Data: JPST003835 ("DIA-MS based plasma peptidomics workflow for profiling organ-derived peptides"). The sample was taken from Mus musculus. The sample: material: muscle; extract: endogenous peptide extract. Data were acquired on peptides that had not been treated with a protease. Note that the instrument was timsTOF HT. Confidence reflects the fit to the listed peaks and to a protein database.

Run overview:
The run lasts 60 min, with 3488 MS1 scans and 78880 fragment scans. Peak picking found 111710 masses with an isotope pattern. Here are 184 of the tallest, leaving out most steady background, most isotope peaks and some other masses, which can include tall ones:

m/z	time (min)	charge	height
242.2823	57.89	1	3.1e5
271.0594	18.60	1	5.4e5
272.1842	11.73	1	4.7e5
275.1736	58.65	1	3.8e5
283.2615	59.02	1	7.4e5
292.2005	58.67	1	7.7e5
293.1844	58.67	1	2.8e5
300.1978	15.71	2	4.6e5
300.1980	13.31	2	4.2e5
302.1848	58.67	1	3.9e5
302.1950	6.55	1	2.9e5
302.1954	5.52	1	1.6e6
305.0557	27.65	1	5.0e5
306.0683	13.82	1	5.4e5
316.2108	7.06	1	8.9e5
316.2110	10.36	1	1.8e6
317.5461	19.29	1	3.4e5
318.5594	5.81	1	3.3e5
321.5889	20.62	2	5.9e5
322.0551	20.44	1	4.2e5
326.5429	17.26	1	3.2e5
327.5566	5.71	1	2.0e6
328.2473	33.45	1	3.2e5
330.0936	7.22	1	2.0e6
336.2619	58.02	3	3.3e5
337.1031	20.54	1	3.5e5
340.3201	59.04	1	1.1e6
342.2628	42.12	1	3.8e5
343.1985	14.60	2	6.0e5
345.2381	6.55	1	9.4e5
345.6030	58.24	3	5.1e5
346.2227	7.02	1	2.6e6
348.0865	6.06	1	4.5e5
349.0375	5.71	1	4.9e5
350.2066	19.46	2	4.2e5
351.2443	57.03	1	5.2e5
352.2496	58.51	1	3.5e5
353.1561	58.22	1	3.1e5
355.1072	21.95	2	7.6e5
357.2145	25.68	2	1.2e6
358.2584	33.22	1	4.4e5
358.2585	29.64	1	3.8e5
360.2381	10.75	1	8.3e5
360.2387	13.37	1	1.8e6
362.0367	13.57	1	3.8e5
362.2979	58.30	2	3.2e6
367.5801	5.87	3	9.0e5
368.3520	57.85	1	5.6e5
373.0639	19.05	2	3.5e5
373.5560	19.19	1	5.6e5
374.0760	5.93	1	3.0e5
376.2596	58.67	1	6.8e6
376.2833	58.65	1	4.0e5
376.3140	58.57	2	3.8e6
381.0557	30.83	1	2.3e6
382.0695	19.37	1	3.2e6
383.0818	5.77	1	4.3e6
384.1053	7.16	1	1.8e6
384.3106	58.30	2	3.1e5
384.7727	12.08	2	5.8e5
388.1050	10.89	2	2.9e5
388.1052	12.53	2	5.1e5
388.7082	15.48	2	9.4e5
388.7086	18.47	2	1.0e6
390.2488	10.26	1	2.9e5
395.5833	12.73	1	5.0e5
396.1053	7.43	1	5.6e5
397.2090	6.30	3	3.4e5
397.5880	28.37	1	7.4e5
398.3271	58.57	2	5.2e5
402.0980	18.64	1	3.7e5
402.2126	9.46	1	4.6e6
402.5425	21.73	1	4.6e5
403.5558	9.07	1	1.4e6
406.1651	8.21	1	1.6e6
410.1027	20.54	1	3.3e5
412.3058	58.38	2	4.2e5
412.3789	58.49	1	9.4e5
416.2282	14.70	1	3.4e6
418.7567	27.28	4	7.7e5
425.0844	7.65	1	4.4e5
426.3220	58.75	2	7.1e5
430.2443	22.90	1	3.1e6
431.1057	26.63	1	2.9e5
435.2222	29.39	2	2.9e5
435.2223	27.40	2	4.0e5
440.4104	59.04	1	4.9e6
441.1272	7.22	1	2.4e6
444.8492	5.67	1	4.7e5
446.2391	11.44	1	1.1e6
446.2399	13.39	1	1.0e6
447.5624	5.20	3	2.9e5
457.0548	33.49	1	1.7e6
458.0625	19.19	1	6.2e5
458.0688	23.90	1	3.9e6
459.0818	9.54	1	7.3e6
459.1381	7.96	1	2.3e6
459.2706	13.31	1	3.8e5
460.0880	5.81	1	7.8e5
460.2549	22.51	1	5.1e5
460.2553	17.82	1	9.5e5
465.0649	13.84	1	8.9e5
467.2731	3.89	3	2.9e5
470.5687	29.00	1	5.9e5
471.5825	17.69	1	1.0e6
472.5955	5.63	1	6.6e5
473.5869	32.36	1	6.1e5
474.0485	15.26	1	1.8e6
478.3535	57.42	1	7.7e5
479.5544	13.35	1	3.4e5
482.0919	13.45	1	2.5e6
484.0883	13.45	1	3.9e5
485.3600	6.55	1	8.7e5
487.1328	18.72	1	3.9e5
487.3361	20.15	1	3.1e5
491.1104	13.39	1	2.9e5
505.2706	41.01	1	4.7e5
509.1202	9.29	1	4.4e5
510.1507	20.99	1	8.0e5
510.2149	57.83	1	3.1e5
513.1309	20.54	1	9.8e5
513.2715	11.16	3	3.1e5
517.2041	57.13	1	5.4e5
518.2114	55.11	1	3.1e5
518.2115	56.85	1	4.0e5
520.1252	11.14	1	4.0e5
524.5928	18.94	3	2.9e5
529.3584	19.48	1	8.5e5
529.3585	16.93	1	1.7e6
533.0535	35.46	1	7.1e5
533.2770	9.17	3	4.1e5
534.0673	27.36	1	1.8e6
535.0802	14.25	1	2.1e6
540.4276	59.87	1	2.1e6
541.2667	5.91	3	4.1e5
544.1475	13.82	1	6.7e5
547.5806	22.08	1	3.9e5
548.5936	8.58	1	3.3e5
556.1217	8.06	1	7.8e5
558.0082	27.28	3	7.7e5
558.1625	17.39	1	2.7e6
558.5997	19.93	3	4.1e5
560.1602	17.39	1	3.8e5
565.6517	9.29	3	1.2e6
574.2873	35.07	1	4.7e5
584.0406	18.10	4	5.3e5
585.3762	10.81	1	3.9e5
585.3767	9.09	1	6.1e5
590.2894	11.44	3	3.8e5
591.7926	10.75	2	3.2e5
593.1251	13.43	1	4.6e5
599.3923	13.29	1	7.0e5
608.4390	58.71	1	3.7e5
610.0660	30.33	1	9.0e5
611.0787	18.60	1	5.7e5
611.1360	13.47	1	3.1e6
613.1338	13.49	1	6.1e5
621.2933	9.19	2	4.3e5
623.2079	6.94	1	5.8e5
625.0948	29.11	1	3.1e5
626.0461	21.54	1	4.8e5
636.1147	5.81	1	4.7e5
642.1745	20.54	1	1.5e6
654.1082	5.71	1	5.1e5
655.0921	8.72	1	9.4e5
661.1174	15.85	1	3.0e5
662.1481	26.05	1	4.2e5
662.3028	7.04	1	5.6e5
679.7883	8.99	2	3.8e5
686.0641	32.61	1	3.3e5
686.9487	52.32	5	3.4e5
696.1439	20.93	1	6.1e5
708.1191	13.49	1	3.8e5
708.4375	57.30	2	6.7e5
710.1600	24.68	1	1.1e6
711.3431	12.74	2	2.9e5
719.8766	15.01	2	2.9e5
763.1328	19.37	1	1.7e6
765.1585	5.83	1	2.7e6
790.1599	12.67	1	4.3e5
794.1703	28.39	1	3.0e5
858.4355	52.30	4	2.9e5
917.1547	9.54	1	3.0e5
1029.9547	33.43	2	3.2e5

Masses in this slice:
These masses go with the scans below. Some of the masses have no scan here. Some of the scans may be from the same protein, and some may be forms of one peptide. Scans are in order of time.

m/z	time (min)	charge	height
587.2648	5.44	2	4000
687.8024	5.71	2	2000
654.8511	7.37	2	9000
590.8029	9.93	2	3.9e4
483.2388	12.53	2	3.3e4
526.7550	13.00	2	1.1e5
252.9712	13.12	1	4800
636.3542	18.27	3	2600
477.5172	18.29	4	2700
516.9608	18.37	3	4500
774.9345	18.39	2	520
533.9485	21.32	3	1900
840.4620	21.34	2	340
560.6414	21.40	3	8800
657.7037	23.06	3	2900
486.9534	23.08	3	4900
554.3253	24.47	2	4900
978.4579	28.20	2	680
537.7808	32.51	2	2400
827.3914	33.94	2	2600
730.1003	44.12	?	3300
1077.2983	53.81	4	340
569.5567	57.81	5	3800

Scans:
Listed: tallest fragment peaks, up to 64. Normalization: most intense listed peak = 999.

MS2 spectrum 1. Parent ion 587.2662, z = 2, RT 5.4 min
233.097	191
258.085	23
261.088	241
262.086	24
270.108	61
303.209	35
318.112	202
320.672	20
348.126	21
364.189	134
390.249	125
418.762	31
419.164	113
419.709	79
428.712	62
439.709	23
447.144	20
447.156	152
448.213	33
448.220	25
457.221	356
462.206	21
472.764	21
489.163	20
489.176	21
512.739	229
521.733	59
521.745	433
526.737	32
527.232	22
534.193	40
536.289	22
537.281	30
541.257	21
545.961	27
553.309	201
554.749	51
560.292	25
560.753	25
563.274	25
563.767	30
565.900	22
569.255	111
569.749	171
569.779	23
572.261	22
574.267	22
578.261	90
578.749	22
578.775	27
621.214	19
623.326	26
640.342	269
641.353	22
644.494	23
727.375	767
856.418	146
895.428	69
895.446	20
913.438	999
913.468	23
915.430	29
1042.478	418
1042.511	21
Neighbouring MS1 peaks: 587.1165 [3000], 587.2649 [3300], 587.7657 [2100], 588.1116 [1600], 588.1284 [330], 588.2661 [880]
Best match: MEGESSYSKR
P(correct): 0.99
Protein: Seminal vesicle secretory protein 4 (Svs4, P18419)
Labelled peaks: 913.44 is y8+; 727.38 is y6+; 521.75 is y9++; 1042.48 is y9+; 457.22 is y8++; 640.34 is y5+; 261.09 is b2+; 512.74 is y9-H2O++; 318.11 is b3+; 553.31 is y4+; 233.10 is a2+; 447.16 is b4+; 856.42 is y7+; 364.19 is y6++; 390.25 is y3+; 578.26 is precursor-H2O++; 419.71 is y7-H2O++; 895.43 is y8-H2O+; 428.71 is y7++; 534.19 is b5+; 303.21 is y2+; 623.33 is y5-NH3+; 448.22 is y8-H2O++; 578.75 is precursor-NH3++; 536.29 is y4-NH3+; 320.67 is y5++; 621.21 is b6+

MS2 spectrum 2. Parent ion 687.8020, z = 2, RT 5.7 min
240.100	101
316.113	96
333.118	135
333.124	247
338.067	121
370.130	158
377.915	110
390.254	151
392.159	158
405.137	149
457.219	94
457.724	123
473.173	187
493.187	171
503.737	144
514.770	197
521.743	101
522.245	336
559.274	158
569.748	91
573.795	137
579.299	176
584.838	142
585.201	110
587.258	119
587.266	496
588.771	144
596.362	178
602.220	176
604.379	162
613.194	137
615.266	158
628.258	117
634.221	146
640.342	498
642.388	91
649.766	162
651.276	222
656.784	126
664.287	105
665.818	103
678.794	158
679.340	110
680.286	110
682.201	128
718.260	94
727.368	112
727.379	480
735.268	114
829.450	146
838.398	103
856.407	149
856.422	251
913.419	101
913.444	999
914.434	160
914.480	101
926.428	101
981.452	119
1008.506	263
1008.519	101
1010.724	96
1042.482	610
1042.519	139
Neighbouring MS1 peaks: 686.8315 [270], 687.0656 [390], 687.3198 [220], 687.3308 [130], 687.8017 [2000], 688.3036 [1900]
Against scan 1, the neutral mass is about 201.07 Da heavier. Recurring here: scan 1's y5+, y6+, y7+, y8+, y8++, y9+ and y9++. Moved by the same mass: that scan's b5+ to 735.27 (b7+ here).
Best match: SNMEGESSYSKR
P(correct): 0.99
Protein: Seminal vesicle secretory protein 4 (Svs4, P18419)
Labelled peaks: 913.44 is y8+; 1042.48 is y9+; 640.34 is y5+; 587.27 is y10++; 856.42 is y7+; 333.12 is b3+; 678.79 is precursor-H2O++; 735.27 is b7+; 727.37 is y6+; 838.40 is y7-H2O+; 521.74 is y9++; 316.11 is int(EGE); 457.22 is y8++

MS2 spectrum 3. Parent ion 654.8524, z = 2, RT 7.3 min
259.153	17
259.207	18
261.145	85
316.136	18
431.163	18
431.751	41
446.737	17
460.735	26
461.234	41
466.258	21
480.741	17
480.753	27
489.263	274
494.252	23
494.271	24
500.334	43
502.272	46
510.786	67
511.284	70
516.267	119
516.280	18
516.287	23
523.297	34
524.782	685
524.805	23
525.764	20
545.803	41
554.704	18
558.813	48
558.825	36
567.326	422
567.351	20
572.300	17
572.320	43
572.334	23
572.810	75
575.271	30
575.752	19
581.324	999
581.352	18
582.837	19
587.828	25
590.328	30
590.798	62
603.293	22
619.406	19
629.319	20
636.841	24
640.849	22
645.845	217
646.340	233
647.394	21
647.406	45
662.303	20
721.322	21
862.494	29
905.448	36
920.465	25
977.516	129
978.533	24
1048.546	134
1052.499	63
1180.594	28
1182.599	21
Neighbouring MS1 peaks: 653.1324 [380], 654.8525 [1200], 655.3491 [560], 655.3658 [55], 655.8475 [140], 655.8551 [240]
Best match: KKSRFSQDALE
P(correct): 0.99
Protein: Seminal vesicle secretory protein 4 (Svs4, P18419)
Labelled peaks: 581.32 is b10++; 524.78 is b9++; 489.26 is b8++; 646.34 is precursor-NH3++; 645.85 is precursor-H2O++; 1048.55 is b9+; 977.52 is b8+; 516.27 is b9-NH3++; 261.15 is y2+; 572.81 is b10-NH3++; 1052.50 is y9+; 590.80 is y10++; 572.32 is b10-H2O++; 500.33 is b4+; 431.75 is b7++; 575.27 is y5+; 862.49 is b7+; 1180.59 is y10+; 480.75 is b8-NH3++; 647.39 is b5+; 662.30 is y6+; 619.41 is a5+

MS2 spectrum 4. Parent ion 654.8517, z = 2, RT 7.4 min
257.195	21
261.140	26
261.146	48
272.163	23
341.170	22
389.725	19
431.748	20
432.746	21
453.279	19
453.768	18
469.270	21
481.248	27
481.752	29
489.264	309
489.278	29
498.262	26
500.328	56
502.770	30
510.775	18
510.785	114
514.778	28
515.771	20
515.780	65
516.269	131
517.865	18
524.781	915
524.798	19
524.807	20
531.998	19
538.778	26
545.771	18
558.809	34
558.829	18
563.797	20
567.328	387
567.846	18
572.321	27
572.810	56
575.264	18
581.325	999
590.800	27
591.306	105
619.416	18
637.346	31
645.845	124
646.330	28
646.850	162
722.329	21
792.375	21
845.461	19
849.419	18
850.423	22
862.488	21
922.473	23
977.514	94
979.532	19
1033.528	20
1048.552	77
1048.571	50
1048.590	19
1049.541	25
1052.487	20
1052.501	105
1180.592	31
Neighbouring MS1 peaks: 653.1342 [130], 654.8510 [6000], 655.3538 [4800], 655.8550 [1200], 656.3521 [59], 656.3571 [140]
The same precursor as scan 3 and at about the same time. The peaks in common include that scan's b9+, b9++, b10++, y2+, y5+, y9+, y10+ and y10++.
Best match: KKSRFSQDALE
P(correct): 0.99
Protein: Seminal vesicle secretory protein 4 (Svs4, P18419)
Labelled peaks: 581.33 is b10++; 524.78 is b9++; 489.26 is b8++; 516.27 is b9-NH3++; 645.85 is precursor-H2O++; 1052.50 is y9+; 977.51 is b8+; 1048.55 is b9+; 500.33 is b4+; 572.81 is b10-NH3++; 261.15 is y2+; 1180.59 is y10+; 646.33 is precursor-NH3++; 572.32 is b10-H2O++; 590.80 is y10++; 257.20 is b2+; 862.49 is b7+; 515.77 is b9-H2O++; 431.75 is b7++; 845.46 is b7-NH3+; 575.26 is y5+

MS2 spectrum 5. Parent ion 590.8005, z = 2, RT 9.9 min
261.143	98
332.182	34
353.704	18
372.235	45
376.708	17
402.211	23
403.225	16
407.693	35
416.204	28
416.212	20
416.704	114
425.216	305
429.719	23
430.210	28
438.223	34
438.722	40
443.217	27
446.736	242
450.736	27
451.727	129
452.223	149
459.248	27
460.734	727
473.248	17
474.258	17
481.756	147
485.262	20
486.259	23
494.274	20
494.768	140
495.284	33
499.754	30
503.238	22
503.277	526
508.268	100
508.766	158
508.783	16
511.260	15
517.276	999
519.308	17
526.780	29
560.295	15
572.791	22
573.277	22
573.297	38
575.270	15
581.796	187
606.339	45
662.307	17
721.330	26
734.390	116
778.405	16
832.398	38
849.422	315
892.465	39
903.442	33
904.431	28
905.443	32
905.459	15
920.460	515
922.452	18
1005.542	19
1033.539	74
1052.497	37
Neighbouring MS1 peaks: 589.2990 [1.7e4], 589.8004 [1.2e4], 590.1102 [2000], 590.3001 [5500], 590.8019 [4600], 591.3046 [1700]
Compared with scan 4, the neutral mass is about 128.10 Da lighter. Recurring here: scan 4's y2+, y5+ and y9+. Moved by the same mass, divided by the ion's charge: that scan's b4+ to 372.24 (b3+ here), b7+ to 734.39 (b6+ here), b8+ to 849.42 (b7+ here), b8++ to 425.22 (b7++ here), b9+ to 920.46 (b8+ here).
Best match: KSRFSQDALE
P(correct): 0.99
Protein: Seminal vesicle secretory protein 4 (Svs4, P18419)
Labelled peaks: 517.28 is b9++; 460.73 is b8++; 920.46 is b8+; 849.42 is b7+; 425.22 is b7++; 581.80 is precursor-H2O++; 508.77 is b9-NH3++; 452.22 is b8-NH3++; 451.73 is b8-H2O++; 734.39 is b6+; 416.70 is b7-NH3++; 508.27 is b9-H2O++; 261.14 is y2+; 1033.54 is b9+; 372.24 is b3+; 606.34 is b5+; 892.47 is a8+; 832.40 is b7-NH3+; 1052.50 is y9+; 332.18 is y3+; 903.44 is b8-NH3+; 416.21 is b7-H2O++; 662.31 is y6+; 519.31 is b4+; 575.27 is y5+

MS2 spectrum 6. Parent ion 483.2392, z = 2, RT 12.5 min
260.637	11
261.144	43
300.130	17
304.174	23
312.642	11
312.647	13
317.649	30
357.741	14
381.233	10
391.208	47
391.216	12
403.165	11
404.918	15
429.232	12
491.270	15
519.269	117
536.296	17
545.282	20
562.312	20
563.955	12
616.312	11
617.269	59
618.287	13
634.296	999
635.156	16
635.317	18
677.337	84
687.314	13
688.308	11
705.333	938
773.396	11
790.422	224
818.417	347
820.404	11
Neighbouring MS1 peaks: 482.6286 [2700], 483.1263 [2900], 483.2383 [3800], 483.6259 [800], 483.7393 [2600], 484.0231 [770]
Relative to scan 5, this peptide measures about 215.12 Da lighter. The peaks in common include that scan's y2+. Shifted by that mass, divided by the ion's charge: scan 5's b5+ to 391.21 (b3+ here), b6+ to 519.27 (b4+ here), b7+ to 634.30 (b5+ here), b7++ to 317.65 (b5++ here), b8+ to 705.33 (b6+ here).
Best match: RFSQDALE
P(correct): 0.90
Protein: Seminal vesicle secretory protein 4 (Svs4, P18419)
Labelled peaks: 634.30 is b5+; 705.33 is b6+; 818.42 is b7+; 790.42 is a7+; 519.27 is b4+; 677.34 is a6+; 617.27 is b5-NH3+; 391.21 is b3+; 261.14 is y2+; 317.65 is b5++; 304.17 is b2+; 491.27 is a4+; 687.31 is b6-H2O+; 688.31 is b6-NH3+

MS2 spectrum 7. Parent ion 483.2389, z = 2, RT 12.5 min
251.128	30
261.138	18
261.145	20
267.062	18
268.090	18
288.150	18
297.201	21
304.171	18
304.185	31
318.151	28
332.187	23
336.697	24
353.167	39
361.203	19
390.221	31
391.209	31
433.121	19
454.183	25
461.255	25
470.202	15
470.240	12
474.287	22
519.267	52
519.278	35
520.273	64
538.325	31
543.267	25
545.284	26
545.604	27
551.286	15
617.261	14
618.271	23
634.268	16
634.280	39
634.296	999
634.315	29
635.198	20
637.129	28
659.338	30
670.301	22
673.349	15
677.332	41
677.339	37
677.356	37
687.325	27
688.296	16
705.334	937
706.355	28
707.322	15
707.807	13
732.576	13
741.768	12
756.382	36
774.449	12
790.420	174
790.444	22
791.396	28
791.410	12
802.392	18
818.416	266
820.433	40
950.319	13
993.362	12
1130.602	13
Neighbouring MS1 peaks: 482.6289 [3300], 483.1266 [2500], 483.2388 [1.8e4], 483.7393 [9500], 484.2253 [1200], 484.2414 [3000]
The same precursor as scan 6 and at about the same time. Recurring here: that scan's b3+, b4+, b5+, b6+, b7+ and y2+.
Best match: RFSQDALE
P(correct): 0.90
Protein: Seminal vesicle secretory protein 4 (Svs4, P18419)
Labelled peaks: 634.30 is b5+; 705.33 is b6+; 818.42 is b7+; 790.42 is a7+; 519.27 is b4+; 353.17 is b6++; 677.34 is a6+; 391.21 is b3+; 251.13 is b4-H2O++; 687.33 is b6-H2O+; 332.19 is y3+; 261.15 is y2+; 617.26 is b5-NH3+

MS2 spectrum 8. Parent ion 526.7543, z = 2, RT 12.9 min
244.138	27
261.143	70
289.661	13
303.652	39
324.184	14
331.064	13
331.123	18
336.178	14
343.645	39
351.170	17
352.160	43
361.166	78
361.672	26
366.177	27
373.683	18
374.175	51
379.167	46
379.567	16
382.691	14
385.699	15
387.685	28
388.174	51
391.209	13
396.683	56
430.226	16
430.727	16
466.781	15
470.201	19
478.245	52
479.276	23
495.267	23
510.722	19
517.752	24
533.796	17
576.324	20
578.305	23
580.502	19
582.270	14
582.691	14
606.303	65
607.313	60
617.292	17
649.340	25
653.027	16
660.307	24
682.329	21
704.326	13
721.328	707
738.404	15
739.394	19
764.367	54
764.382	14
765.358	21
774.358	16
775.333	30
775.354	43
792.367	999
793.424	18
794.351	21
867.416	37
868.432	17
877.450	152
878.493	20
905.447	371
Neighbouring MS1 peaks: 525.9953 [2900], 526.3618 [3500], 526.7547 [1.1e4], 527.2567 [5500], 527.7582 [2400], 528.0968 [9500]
Relative to scan 6, this peptide measures about 87.03 Da heavier. The peaks in common include scan 6's y2+. Shifted by that mass, divided by the ion's charge: that scan's b2+ to 391.21 (b3+ here), b3+ to 478.25 (b4+ here), b4+ to 606.30 (b5+ here), b5+ to 721.33 (b6+ here), b5++ to 361.17 (b6++ here).
Best match: SRFSQDALE
P(correct): 0.99
Protein: Seminal vesicle secretory protein 4 (Svs4, P18419)
Labelled peaks: 792.37 is b7+; 721.33 is b6+; 905.45 is b8+; 877.45 is a8+; 361.17 is b6++; 261.14 is y2+; 606.30 is b5+; 396.68 is b7++; 764.37 is a7+; 478.25 is b4+; 374.18 is b3-NH3+; 388.17 is b7-NH3++; 352.16 is b6-H2O++; 303.65 is b5++; 775.33 is b7-NH3+; 387.69 is b7-H2O++; 244.14 is b2+; 517.75 is precursor-H2O++; 578.31 is a5+; 331.12 is int(SQD); 774.36 is b7-H2O+; 391.21 is b3+

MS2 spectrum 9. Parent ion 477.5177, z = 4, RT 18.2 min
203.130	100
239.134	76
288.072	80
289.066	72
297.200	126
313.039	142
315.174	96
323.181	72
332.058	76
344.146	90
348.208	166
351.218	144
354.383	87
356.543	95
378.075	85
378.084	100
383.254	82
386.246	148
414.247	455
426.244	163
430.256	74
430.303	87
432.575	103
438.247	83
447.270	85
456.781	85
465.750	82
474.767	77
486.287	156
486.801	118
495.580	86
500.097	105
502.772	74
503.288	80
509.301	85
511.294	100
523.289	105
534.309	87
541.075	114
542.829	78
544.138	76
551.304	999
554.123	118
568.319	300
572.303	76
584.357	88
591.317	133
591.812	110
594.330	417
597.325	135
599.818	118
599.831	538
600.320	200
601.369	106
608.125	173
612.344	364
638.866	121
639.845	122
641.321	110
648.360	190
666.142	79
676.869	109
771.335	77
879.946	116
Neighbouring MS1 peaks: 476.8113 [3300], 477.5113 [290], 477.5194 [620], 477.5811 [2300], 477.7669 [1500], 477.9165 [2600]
Best match: ARSVPTPPPGPPRPPRPM
P(correct): 0.90
Protein: Coenzyme Q-binding protein COQ10 homolog B, mitochondrial (Coq10a, E9Q3H6)
Labelled peaks: 551.30 is y10++; 599.83 is y11++; 414.25 is b4+; 594.33 is b6-H2O+; 612.34 is b6+; 648.36 is y12++; 351.22 is int(PPR); 597.33 is y5+; 591.32 is y11-NH3++; 639.85 is y12-NH3++; 432.58 is y12+++; 511.29 is b5+; 315.17 is b3+; 465.75 is y8-NH3++; 502.77 is y9++

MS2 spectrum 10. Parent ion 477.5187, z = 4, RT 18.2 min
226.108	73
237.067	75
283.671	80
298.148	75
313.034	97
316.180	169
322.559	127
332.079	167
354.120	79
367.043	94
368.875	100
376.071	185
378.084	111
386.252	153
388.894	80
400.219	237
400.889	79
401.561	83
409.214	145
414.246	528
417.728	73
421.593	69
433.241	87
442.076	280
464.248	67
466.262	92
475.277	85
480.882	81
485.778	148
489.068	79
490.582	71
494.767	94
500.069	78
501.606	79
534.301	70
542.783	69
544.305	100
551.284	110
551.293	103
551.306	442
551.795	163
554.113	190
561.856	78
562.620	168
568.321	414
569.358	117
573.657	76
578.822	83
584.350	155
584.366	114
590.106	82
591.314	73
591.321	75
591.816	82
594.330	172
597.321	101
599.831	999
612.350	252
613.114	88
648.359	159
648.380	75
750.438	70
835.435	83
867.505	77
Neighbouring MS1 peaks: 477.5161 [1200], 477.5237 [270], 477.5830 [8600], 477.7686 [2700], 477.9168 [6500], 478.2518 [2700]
The same precursor as scan 9 and at about the same time. The peaks in common include scan 9's b4+, b6+, y5+, y10++, y11++ and y12++.
Best match: ARSVPTPPPGPPRPPRPM
P(correct): 0.90
Protein: Coenzyme Q-binding protein COQ10 homolog B, mitochondrial (Coq10a, E9Q3H6)
Labelled peaks: 599.83 is y11++; 414.25 is b4+; 551.31 is y10++; 612.35 is b6+; 648.36 is y12++; 584.35 is a6+; 386.25 is a4+; 597.32 is y5+; 466.26 is y13+++; 591.82 is y11-NH3++ M+1; 591.31 is y11-NH3++

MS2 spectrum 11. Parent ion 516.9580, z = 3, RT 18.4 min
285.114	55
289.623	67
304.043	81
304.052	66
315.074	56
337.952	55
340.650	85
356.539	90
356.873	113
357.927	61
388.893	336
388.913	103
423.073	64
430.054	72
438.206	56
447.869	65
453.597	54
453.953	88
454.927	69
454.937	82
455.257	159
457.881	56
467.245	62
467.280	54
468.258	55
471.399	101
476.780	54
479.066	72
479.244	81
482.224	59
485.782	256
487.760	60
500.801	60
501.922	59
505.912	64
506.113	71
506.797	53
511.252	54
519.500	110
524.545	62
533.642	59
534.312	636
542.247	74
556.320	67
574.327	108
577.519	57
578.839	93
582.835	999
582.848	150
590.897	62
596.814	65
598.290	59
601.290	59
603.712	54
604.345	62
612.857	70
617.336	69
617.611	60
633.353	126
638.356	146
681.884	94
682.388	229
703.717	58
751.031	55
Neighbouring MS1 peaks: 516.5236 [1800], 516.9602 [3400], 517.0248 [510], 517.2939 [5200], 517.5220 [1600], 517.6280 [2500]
Best match: SVPTPPPGPPRPPRP
P(correct): 0.90
Protein: Coenzyme Q-binding protein COQ10 homolog B, mitochondrial (Coq10a, E9Q3H6)
Labelled peaks: 582.84 is y11++; 534.31 is y10++; 485.78 is y9++; 633.35 is y12++; 574.33 is y11-NH3++; 681.88 is y13++; 454.93 is y13+++

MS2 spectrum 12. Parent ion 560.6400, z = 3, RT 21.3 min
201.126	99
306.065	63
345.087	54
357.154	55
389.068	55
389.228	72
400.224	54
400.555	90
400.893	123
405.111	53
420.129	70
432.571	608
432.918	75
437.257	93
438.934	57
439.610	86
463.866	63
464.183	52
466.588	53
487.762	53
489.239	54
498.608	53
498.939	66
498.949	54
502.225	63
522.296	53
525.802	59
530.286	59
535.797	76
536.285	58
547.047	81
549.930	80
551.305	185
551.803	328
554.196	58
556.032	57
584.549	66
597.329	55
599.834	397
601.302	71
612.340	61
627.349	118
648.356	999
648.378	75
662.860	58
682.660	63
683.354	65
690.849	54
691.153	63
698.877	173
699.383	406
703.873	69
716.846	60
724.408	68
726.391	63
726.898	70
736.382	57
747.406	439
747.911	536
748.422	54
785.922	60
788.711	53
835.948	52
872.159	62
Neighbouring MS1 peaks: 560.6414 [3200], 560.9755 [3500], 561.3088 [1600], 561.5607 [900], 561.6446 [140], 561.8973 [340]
Compared with scan 11, this peptide measures about 131.05 Da heavier. Moved by the same mass, divided by the ion's charge: that scan's y9++ to 551.31 (y10++ here), y10++ to 599.83 (y11++ here), y11++ to 648.36 (y12++ here), y12++ to 698.88 (y13++ here), y13++ to 747.41 (y14++ here).
Best match: SVPTPPPGPPRPPRPM
P(correct): 0.90
Protein: Coenzyme Q-binding protein COQ10 homolog B, mitochondrial (Coq10a, E9Q3H6)
Labelled peaks: 648.36 is y12++; 747.91 is y14++ M+1; 747.41 is y14++; 599.83 is y11++; 551.31 is y10++; 698.88 is y13++; 498.94 is y14+++ M+1; 736.38 is y6-NH3+; 597.33 is y5+; 498.61 is y14+++

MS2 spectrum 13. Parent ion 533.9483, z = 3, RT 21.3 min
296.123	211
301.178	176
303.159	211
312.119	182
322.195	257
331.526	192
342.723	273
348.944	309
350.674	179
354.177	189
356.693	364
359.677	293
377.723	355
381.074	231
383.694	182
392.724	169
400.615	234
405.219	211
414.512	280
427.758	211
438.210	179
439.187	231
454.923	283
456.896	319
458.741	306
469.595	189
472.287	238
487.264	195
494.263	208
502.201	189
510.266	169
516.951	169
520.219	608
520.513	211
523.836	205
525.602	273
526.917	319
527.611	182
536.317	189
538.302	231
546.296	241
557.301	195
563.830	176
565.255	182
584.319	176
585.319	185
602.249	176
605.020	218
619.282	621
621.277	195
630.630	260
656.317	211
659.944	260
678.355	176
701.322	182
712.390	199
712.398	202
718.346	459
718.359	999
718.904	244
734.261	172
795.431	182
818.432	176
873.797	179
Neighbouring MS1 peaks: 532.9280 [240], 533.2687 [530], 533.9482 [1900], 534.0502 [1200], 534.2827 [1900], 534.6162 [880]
Best match: GPFKGPQAVVVSHNY
P(correct): 0.99
Protein: Synaptopodin-2 (Synpo2, Q91YE8)
Labelled peaks: 619.28 is y5+; 520.22 is y4+; 718.35 is y6+; 356.69 is b7++; 359.68 is y6++; 296.12 is y2+; 712.39 is b7+; 487.26 is b5+; 354.18 is int(GPQA); 502.20 is y4-H2O+; 383.69 is b8-NH3++; 701.32 is y6-NH3+; 350.67 is y6-H2O++; 438.21 is int(VSHN); 584.32 is b6+; 602.25 is y5-NH3+

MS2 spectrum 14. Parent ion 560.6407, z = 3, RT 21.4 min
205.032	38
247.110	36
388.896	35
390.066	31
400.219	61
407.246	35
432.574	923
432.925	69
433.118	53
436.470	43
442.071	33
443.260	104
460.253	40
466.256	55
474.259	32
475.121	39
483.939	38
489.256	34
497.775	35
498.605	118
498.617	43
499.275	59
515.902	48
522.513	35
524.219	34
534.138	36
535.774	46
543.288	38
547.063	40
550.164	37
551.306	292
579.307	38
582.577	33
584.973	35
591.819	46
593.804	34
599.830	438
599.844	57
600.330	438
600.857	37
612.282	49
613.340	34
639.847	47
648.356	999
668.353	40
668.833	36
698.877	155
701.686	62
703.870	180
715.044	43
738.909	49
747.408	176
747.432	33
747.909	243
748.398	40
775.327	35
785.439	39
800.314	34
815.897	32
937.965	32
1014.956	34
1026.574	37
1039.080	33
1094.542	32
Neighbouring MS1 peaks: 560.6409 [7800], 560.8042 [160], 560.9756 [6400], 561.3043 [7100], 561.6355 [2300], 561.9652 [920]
The same precursor as scan 12 and at about the same time. Recurring here: scan 12's y10++, y11++, y12++, y13++, y14++ and y14+++.
Best match: SVPTPPPGPPRPPRPM
P(correct): 0.90
Protein: Coenzyme Q-binding protein COQ10 homolog B, mitochondrial (Coq10a, E9Q3H6)
Labelled peaks: 648.36 is y12++; 599.83 is y11++; 600.33 is y11++ M+1; 551.31 is y10++; 747.91 is y14++ M+1; 747.41 is y14++; 698.88 is y13++; 498.61 is y14+++; 466.26 is y13+++; 639.85 is y12-NH3++; 543.29 is int(PPPGPP); 579.31 is b6+; 247.11 is y2+; 474.26 is y8++

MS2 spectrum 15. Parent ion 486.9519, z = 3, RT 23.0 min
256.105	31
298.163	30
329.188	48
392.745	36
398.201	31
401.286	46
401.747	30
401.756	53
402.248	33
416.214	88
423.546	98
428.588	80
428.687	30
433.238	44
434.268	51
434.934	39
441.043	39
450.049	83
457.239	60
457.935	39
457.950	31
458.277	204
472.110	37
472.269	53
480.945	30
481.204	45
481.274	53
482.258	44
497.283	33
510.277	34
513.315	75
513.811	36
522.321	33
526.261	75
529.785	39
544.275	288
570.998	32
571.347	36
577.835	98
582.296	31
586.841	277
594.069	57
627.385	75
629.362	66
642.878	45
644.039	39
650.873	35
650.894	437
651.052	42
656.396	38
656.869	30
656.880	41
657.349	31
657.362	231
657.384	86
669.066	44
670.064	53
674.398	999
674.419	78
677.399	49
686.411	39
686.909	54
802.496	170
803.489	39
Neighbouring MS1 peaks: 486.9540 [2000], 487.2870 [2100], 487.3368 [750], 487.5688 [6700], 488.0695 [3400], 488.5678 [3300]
Best match: SAKEQIKWSLLR
P(correct): 0.99
Protein: Coatomer subunit zeta-1 (Copz1, P61924)
Labelled peaks: 674.40 is y5+; 650.89 is y10++; 544.28 is b5+; 586.84 is y9++; 657.36 is b6+; 802.50 is y6+; 577.84 is y9-H2O++; 416.21 is b4+; 513.32 is y8-H2O++; 526.26 is b5-H2O+; 629.36 is a6+; 457.24 is int(AKEQ); 686.91 is y11++ M+1; 481.27 is precursor-NH3+++; 677.40 is y11-H2O++; 329.19 is b6++; 401.29 is y3+; 642.88 is b11++; 686.41 is y11++; 529.79 is b9++; 656.40 is y5-H2O+; 392.75 is y6-H2O++; 513.81 is y8-NH3++; 522.32 is y8++; 398.20 is b4-H2O+; 480.95 is precursor-H2O+++; 401.75 is y6++

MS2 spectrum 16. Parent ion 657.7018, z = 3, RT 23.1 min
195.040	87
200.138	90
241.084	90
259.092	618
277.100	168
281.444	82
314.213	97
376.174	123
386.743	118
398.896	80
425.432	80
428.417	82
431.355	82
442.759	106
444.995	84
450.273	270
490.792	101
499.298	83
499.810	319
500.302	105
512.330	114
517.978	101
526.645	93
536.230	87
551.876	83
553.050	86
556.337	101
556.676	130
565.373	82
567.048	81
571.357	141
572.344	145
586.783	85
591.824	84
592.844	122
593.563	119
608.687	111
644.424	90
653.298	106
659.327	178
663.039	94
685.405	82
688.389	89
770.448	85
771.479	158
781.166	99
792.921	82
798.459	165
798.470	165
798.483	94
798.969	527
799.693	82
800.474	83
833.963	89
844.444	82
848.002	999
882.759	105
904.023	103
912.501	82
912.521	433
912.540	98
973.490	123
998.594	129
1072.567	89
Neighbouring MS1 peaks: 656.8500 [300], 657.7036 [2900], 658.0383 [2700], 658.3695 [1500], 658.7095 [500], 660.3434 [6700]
Best match: AKKSGVTVQVWKPSVVEE
P(correct): 0.99
Protein: Synaptopodin-2 (Synpo2, Q91YE8)
Labelled peaks: 848.00 is b16++; 259.09 is y2-H2O+; 912.52 is b17++; 499.81 is b10++; 450.27 is b9++; 659.33 is y6+; 277.10 is y2+; 798.47 is b15++; 771.48 is b8+; 571.36 is b6+; 998.59 is b10+; 376.17 is y3+; 973.49 is y8+; 592.84 is b11++; 904.02 is b17-NH3++; 490.79 is b10-H2O++; 200.14 is b2+; 1072.57 is y9+

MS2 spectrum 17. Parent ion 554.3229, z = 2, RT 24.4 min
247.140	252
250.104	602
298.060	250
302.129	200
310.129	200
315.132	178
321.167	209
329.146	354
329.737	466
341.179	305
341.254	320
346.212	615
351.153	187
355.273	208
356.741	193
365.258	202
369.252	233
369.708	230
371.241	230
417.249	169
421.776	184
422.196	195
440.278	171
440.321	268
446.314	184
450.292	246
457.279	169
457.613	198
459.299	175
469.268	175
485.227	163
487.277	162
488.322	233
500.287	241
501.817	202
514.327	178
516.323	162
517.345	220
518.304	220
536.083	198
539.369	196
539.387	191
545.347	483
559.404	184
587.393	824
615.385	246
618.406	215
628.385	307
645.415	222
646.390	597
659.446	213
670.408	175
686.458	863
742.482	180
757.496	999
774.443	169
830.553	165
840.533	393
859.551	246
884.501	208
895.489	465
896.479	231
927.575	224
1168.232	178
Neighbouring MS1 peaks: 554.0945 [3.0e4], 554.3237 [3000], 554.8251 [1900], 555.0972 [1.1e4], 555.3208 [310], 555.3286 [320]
Best match: VIKVFVATSSG
P(correct): 0.99
Protein: SH3 domain-binding glutamic acid-rich protein (Sh3bgr, Q9WUZ7)
Labelled peaks: 757.50 is b7+; 686.46 is b6+; 587.39 is b5+; 346.21 is int(VFV); 250.10 is y3+; 895.49 is y9+; 840.53 is b8-H2O+; 341.25 is b3+; 440.32 is b4+; 488.32 is int(IKVF); 927.58 is b9-H2O+; 422.20 is y5+; 351.15 is y4+; 417.25 is int(VFVA)

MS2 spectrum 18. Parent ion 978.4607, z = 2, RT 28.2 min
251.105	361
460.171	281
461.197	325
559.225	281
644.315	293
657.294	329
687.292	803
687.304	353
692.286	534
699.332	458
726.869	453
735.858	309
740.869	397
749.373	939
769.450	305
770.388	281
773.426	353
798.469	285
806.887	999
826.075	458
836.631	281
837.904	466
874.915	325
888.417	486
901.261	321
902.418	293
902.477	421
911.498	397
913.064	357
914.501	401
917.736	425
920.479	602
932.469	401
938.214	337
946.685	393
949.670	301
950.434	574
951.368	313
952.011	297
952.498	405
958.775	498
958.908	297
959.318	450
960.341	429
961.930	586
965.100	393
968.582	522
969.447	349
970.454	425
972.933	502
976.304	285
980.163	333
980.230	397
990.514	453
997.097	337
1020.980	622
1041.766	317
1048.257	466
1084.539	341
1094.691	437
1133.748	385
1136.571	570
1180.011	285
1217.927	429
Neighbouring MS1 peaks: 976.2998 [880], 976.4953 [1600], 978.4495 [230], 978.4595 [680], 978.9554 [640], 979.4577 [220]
Best match: SALNSKATFYGEQVDYY
P(correct): 0.90
Protein: Ras GTPase-activating-like protein IQGAP1 (Iqgap1, Q9JKF1)
Labelled peaks: 920.48 is b9+; 699.33 is b13++; 902.48 is b9-H2O+; 687.30 is y5+; 773.43 is b8+; 969.45 is precursor-H2O++; 460.17 is y3+

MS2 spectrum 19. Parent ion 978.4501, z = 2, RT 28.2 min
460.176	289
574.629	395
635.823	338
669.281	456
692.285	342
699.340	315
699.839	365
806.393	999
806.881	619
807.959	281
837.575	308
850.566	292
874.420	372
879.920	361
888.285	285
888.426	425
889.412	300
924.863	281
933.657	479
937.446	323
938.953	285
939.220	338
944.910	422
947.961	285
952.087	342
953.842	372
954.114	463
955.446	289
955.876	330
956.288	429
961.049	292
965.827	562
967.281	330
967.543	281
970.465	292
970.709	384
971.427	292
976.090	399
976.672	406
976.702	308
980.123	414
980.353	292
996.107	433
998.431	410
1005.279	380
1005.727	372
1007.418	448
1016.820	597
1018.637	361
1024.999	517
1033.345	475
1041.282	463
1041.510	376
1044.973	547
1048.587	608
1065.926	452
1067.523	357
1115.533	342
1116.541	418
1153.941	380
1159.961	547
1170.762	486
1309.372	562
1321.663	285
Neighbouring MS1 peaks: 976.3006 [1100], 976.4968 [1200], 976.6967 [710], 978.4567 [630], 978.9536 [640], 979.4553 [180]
Best match: SALNSKATFYGEQVDYY
P(correct): 0.60
Protein: Ras GTPase-activating-like protein IQGAP1 (Iqgap1, Q9JKF1), if the peptide is right
Labelled peaks: 806.39 is b15++; 669.28 is y5-H2O+; 699.84 is b13++ M+1; 699.34 is b13++; 460.18 is y3+

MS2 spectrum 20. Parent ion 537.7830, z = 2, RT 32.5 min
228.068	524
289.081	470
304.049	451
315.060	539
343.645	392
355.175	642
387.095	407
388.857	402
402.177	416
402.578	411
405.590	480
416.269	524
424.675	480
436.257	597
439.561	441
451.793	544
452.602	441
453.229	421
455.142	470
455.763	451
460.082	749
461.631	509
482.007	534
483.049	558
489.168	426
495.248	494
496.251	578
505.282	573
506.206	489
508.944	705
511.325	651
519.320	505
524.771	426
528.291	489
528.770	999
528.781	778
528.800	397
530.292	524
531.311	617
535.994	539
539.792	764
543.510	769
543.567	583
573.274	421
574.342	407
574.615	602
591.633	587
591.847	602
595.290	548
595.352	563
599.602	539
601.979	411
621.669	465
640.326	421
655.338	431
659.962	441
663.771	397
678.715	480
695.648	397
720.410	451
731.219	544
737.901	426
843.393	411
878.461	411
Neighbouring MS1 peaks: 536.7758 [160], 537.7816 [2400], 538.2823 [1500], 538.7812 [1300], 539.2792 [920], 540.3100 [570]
Best match: no confident match

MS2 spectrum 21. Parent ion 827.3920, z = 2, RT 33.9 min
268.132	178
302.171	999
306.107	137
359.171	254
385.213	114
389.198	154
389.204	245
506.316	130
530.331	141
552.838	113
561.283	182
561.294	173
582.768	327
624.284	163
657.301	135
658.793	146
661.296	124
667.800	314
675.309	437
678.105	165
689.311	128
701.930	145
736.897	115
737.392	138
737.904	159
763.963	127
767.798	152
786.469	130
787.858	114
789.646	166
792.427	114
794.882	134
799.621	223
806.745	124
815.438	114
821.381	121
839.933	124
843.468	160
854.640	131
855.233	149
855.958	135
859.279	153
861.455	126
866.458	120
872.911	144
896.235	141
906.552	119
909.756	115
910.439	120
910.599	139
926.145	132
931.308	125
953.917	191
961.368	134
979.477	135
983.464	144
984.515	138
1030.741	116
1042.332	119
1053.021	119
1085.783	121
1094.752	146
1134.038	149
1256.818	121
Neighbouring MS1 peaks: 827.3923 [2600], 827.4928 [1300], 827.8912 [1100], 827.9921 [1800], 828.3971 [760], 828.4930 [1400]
Best match: TSQPNFFAAEATSPVS
P(correct): 0.90
Protein: Synaptopodin-2 (Synpo2, Q91YE8)
Labelled peaks: 302.17 is y3+; 675.31 is b6+; 359.17 is int(PNF); 389.20 is y4+; 561.28 is y6+; 657.30 is b6-H2O+; 979.48 is y10+

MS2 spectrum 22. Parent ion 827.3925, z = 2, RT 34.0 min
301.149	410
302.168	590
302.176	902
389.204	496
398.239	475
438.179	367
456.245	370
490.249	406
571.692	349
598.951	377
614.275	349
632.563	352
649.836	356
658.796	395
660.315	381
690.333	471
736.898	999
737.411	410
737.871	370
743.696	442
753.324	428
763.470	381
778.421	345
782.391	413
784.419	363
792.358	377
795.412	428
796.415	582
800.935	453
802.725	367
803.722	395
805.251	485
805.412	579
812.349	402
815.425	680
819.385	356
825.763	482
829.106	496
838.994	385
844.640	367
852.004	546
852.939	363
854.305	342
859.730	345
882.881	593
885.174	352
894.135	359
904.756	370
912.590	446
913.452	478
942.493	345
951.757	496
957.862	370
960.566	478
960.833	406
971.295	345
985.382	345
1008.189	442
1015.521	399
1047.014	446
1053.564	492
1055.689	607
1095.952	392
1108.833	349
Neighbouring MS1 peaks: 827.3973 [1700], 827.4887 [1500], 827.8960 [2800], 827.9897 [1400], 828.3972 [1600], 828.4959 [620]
Best match: TSQPNFFAAEATSPVS
P(correct): 0.90
Protein: Synaptopodin-2 (Synpo2, Q91YE8)
Labelled peaks: 302.17 is y3+; 389.20 is y4+; 690.33 is y7+; 490.25 is y5+

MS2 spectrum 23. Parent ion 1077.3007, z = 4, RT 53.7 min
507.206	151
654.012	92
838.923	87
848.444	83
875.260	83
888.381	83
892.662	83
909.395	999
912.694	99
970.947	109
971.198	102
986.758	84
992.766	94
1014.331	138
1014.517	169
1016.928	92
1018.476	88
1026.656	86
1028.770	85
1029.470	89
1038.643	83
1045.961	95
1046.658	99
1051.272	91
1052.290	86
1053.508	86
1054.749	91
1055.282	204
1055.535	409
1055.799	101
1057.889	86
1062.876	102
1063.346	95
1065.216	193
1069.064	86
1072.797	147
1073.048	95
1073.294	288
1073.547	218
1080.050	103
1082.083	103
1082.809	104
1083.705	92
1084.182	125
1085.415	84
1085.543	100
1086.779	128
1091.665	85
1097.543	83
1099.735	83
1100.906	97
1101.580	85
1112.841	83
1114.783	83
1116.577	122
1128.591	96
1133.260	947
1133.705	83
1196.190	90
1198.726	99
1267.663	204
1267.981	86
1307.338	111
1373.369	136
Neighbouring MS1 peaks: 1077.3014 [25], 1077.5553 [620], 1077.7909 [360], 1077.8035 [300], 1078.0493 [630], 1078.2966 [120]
Best match: none found

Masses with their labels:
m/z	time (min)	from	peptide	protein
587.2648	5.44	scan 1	MEGESSYSKR	Svs4
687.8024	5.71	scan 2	SNMEGESSYSKR	Svs4
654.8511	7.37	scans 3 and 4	KKSRFSQDALE	Svs4
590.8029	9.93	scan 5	KSRFSQDALE	Svs4
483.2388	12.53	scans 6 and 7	RFSQDALE	Svs4
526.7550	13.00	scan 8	SRFSQDALE	Svs4
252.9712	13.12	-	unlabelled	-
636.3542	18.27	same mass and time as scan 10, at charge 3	ARSVPTPPPGPPRPPRPM	Coq10a
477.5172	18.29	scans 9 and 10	ARSVPTPPPGPPRPPRPM	Coq10a
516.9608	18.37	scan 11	SVPTPPPGPPRPPRP	Coq10a
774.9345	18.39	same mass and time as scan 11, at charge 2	SVPTPPPGPPRPPRP	Coq10a
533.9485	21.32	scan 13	GPFKGPQAVVVSHNY	Synpo2
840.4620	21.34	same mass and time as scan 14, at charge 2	SVPTPPPGPPRPPRPM	Coq10a
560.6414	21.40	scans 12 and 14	SVPTPPPGPPRPPRPM	Coq10a
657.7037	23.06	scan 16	AKKSGVTVQVWKPSVVEE	Synpo2
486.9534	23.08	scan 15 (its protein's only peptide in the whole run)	SAKEQIKWSLLR	Copz1 (rests on one peptide)
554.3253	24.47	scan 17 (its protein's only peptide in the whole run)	VIKVFVATSSG	Sh3bgr (rests on one peptide)
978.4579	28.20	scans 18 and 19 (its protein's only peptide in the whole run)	SALNSKATFYGEQVDYY	Iqgap1 (rests on one peptide)
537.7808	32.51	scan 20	unlabelled	-
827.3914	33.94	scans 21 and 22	TSQPNFFAAEATSPVS	Synpo2
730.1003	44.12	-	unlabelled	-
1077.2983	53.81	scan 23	unlabelled	-
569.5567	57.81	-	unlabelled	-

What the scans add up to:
- Scans 1, 2, 3, 4, 5, 6, 7 and 8: 6 peptides of Seminal vesicle secretory protein 4 (Svs4, P18419). These scans cover residues 91-113 of its 113 residues.
- Scans 9, 10, 11, 12 and 14: 3 peptides of Coenzyme Q-binding protein COQ10 homolog B, mitochondrial (Coq10a, E9Q3H6). These scans cover residues 29-46 of its 259 residues.
- Scans 13, 16, 21 and 22: 3 peptides of Synaptopodin-2 (Synpo2, Q91YE8). These scans cover residues 819-833, 1024-1039 and 1070-1087 of its 1087 residues.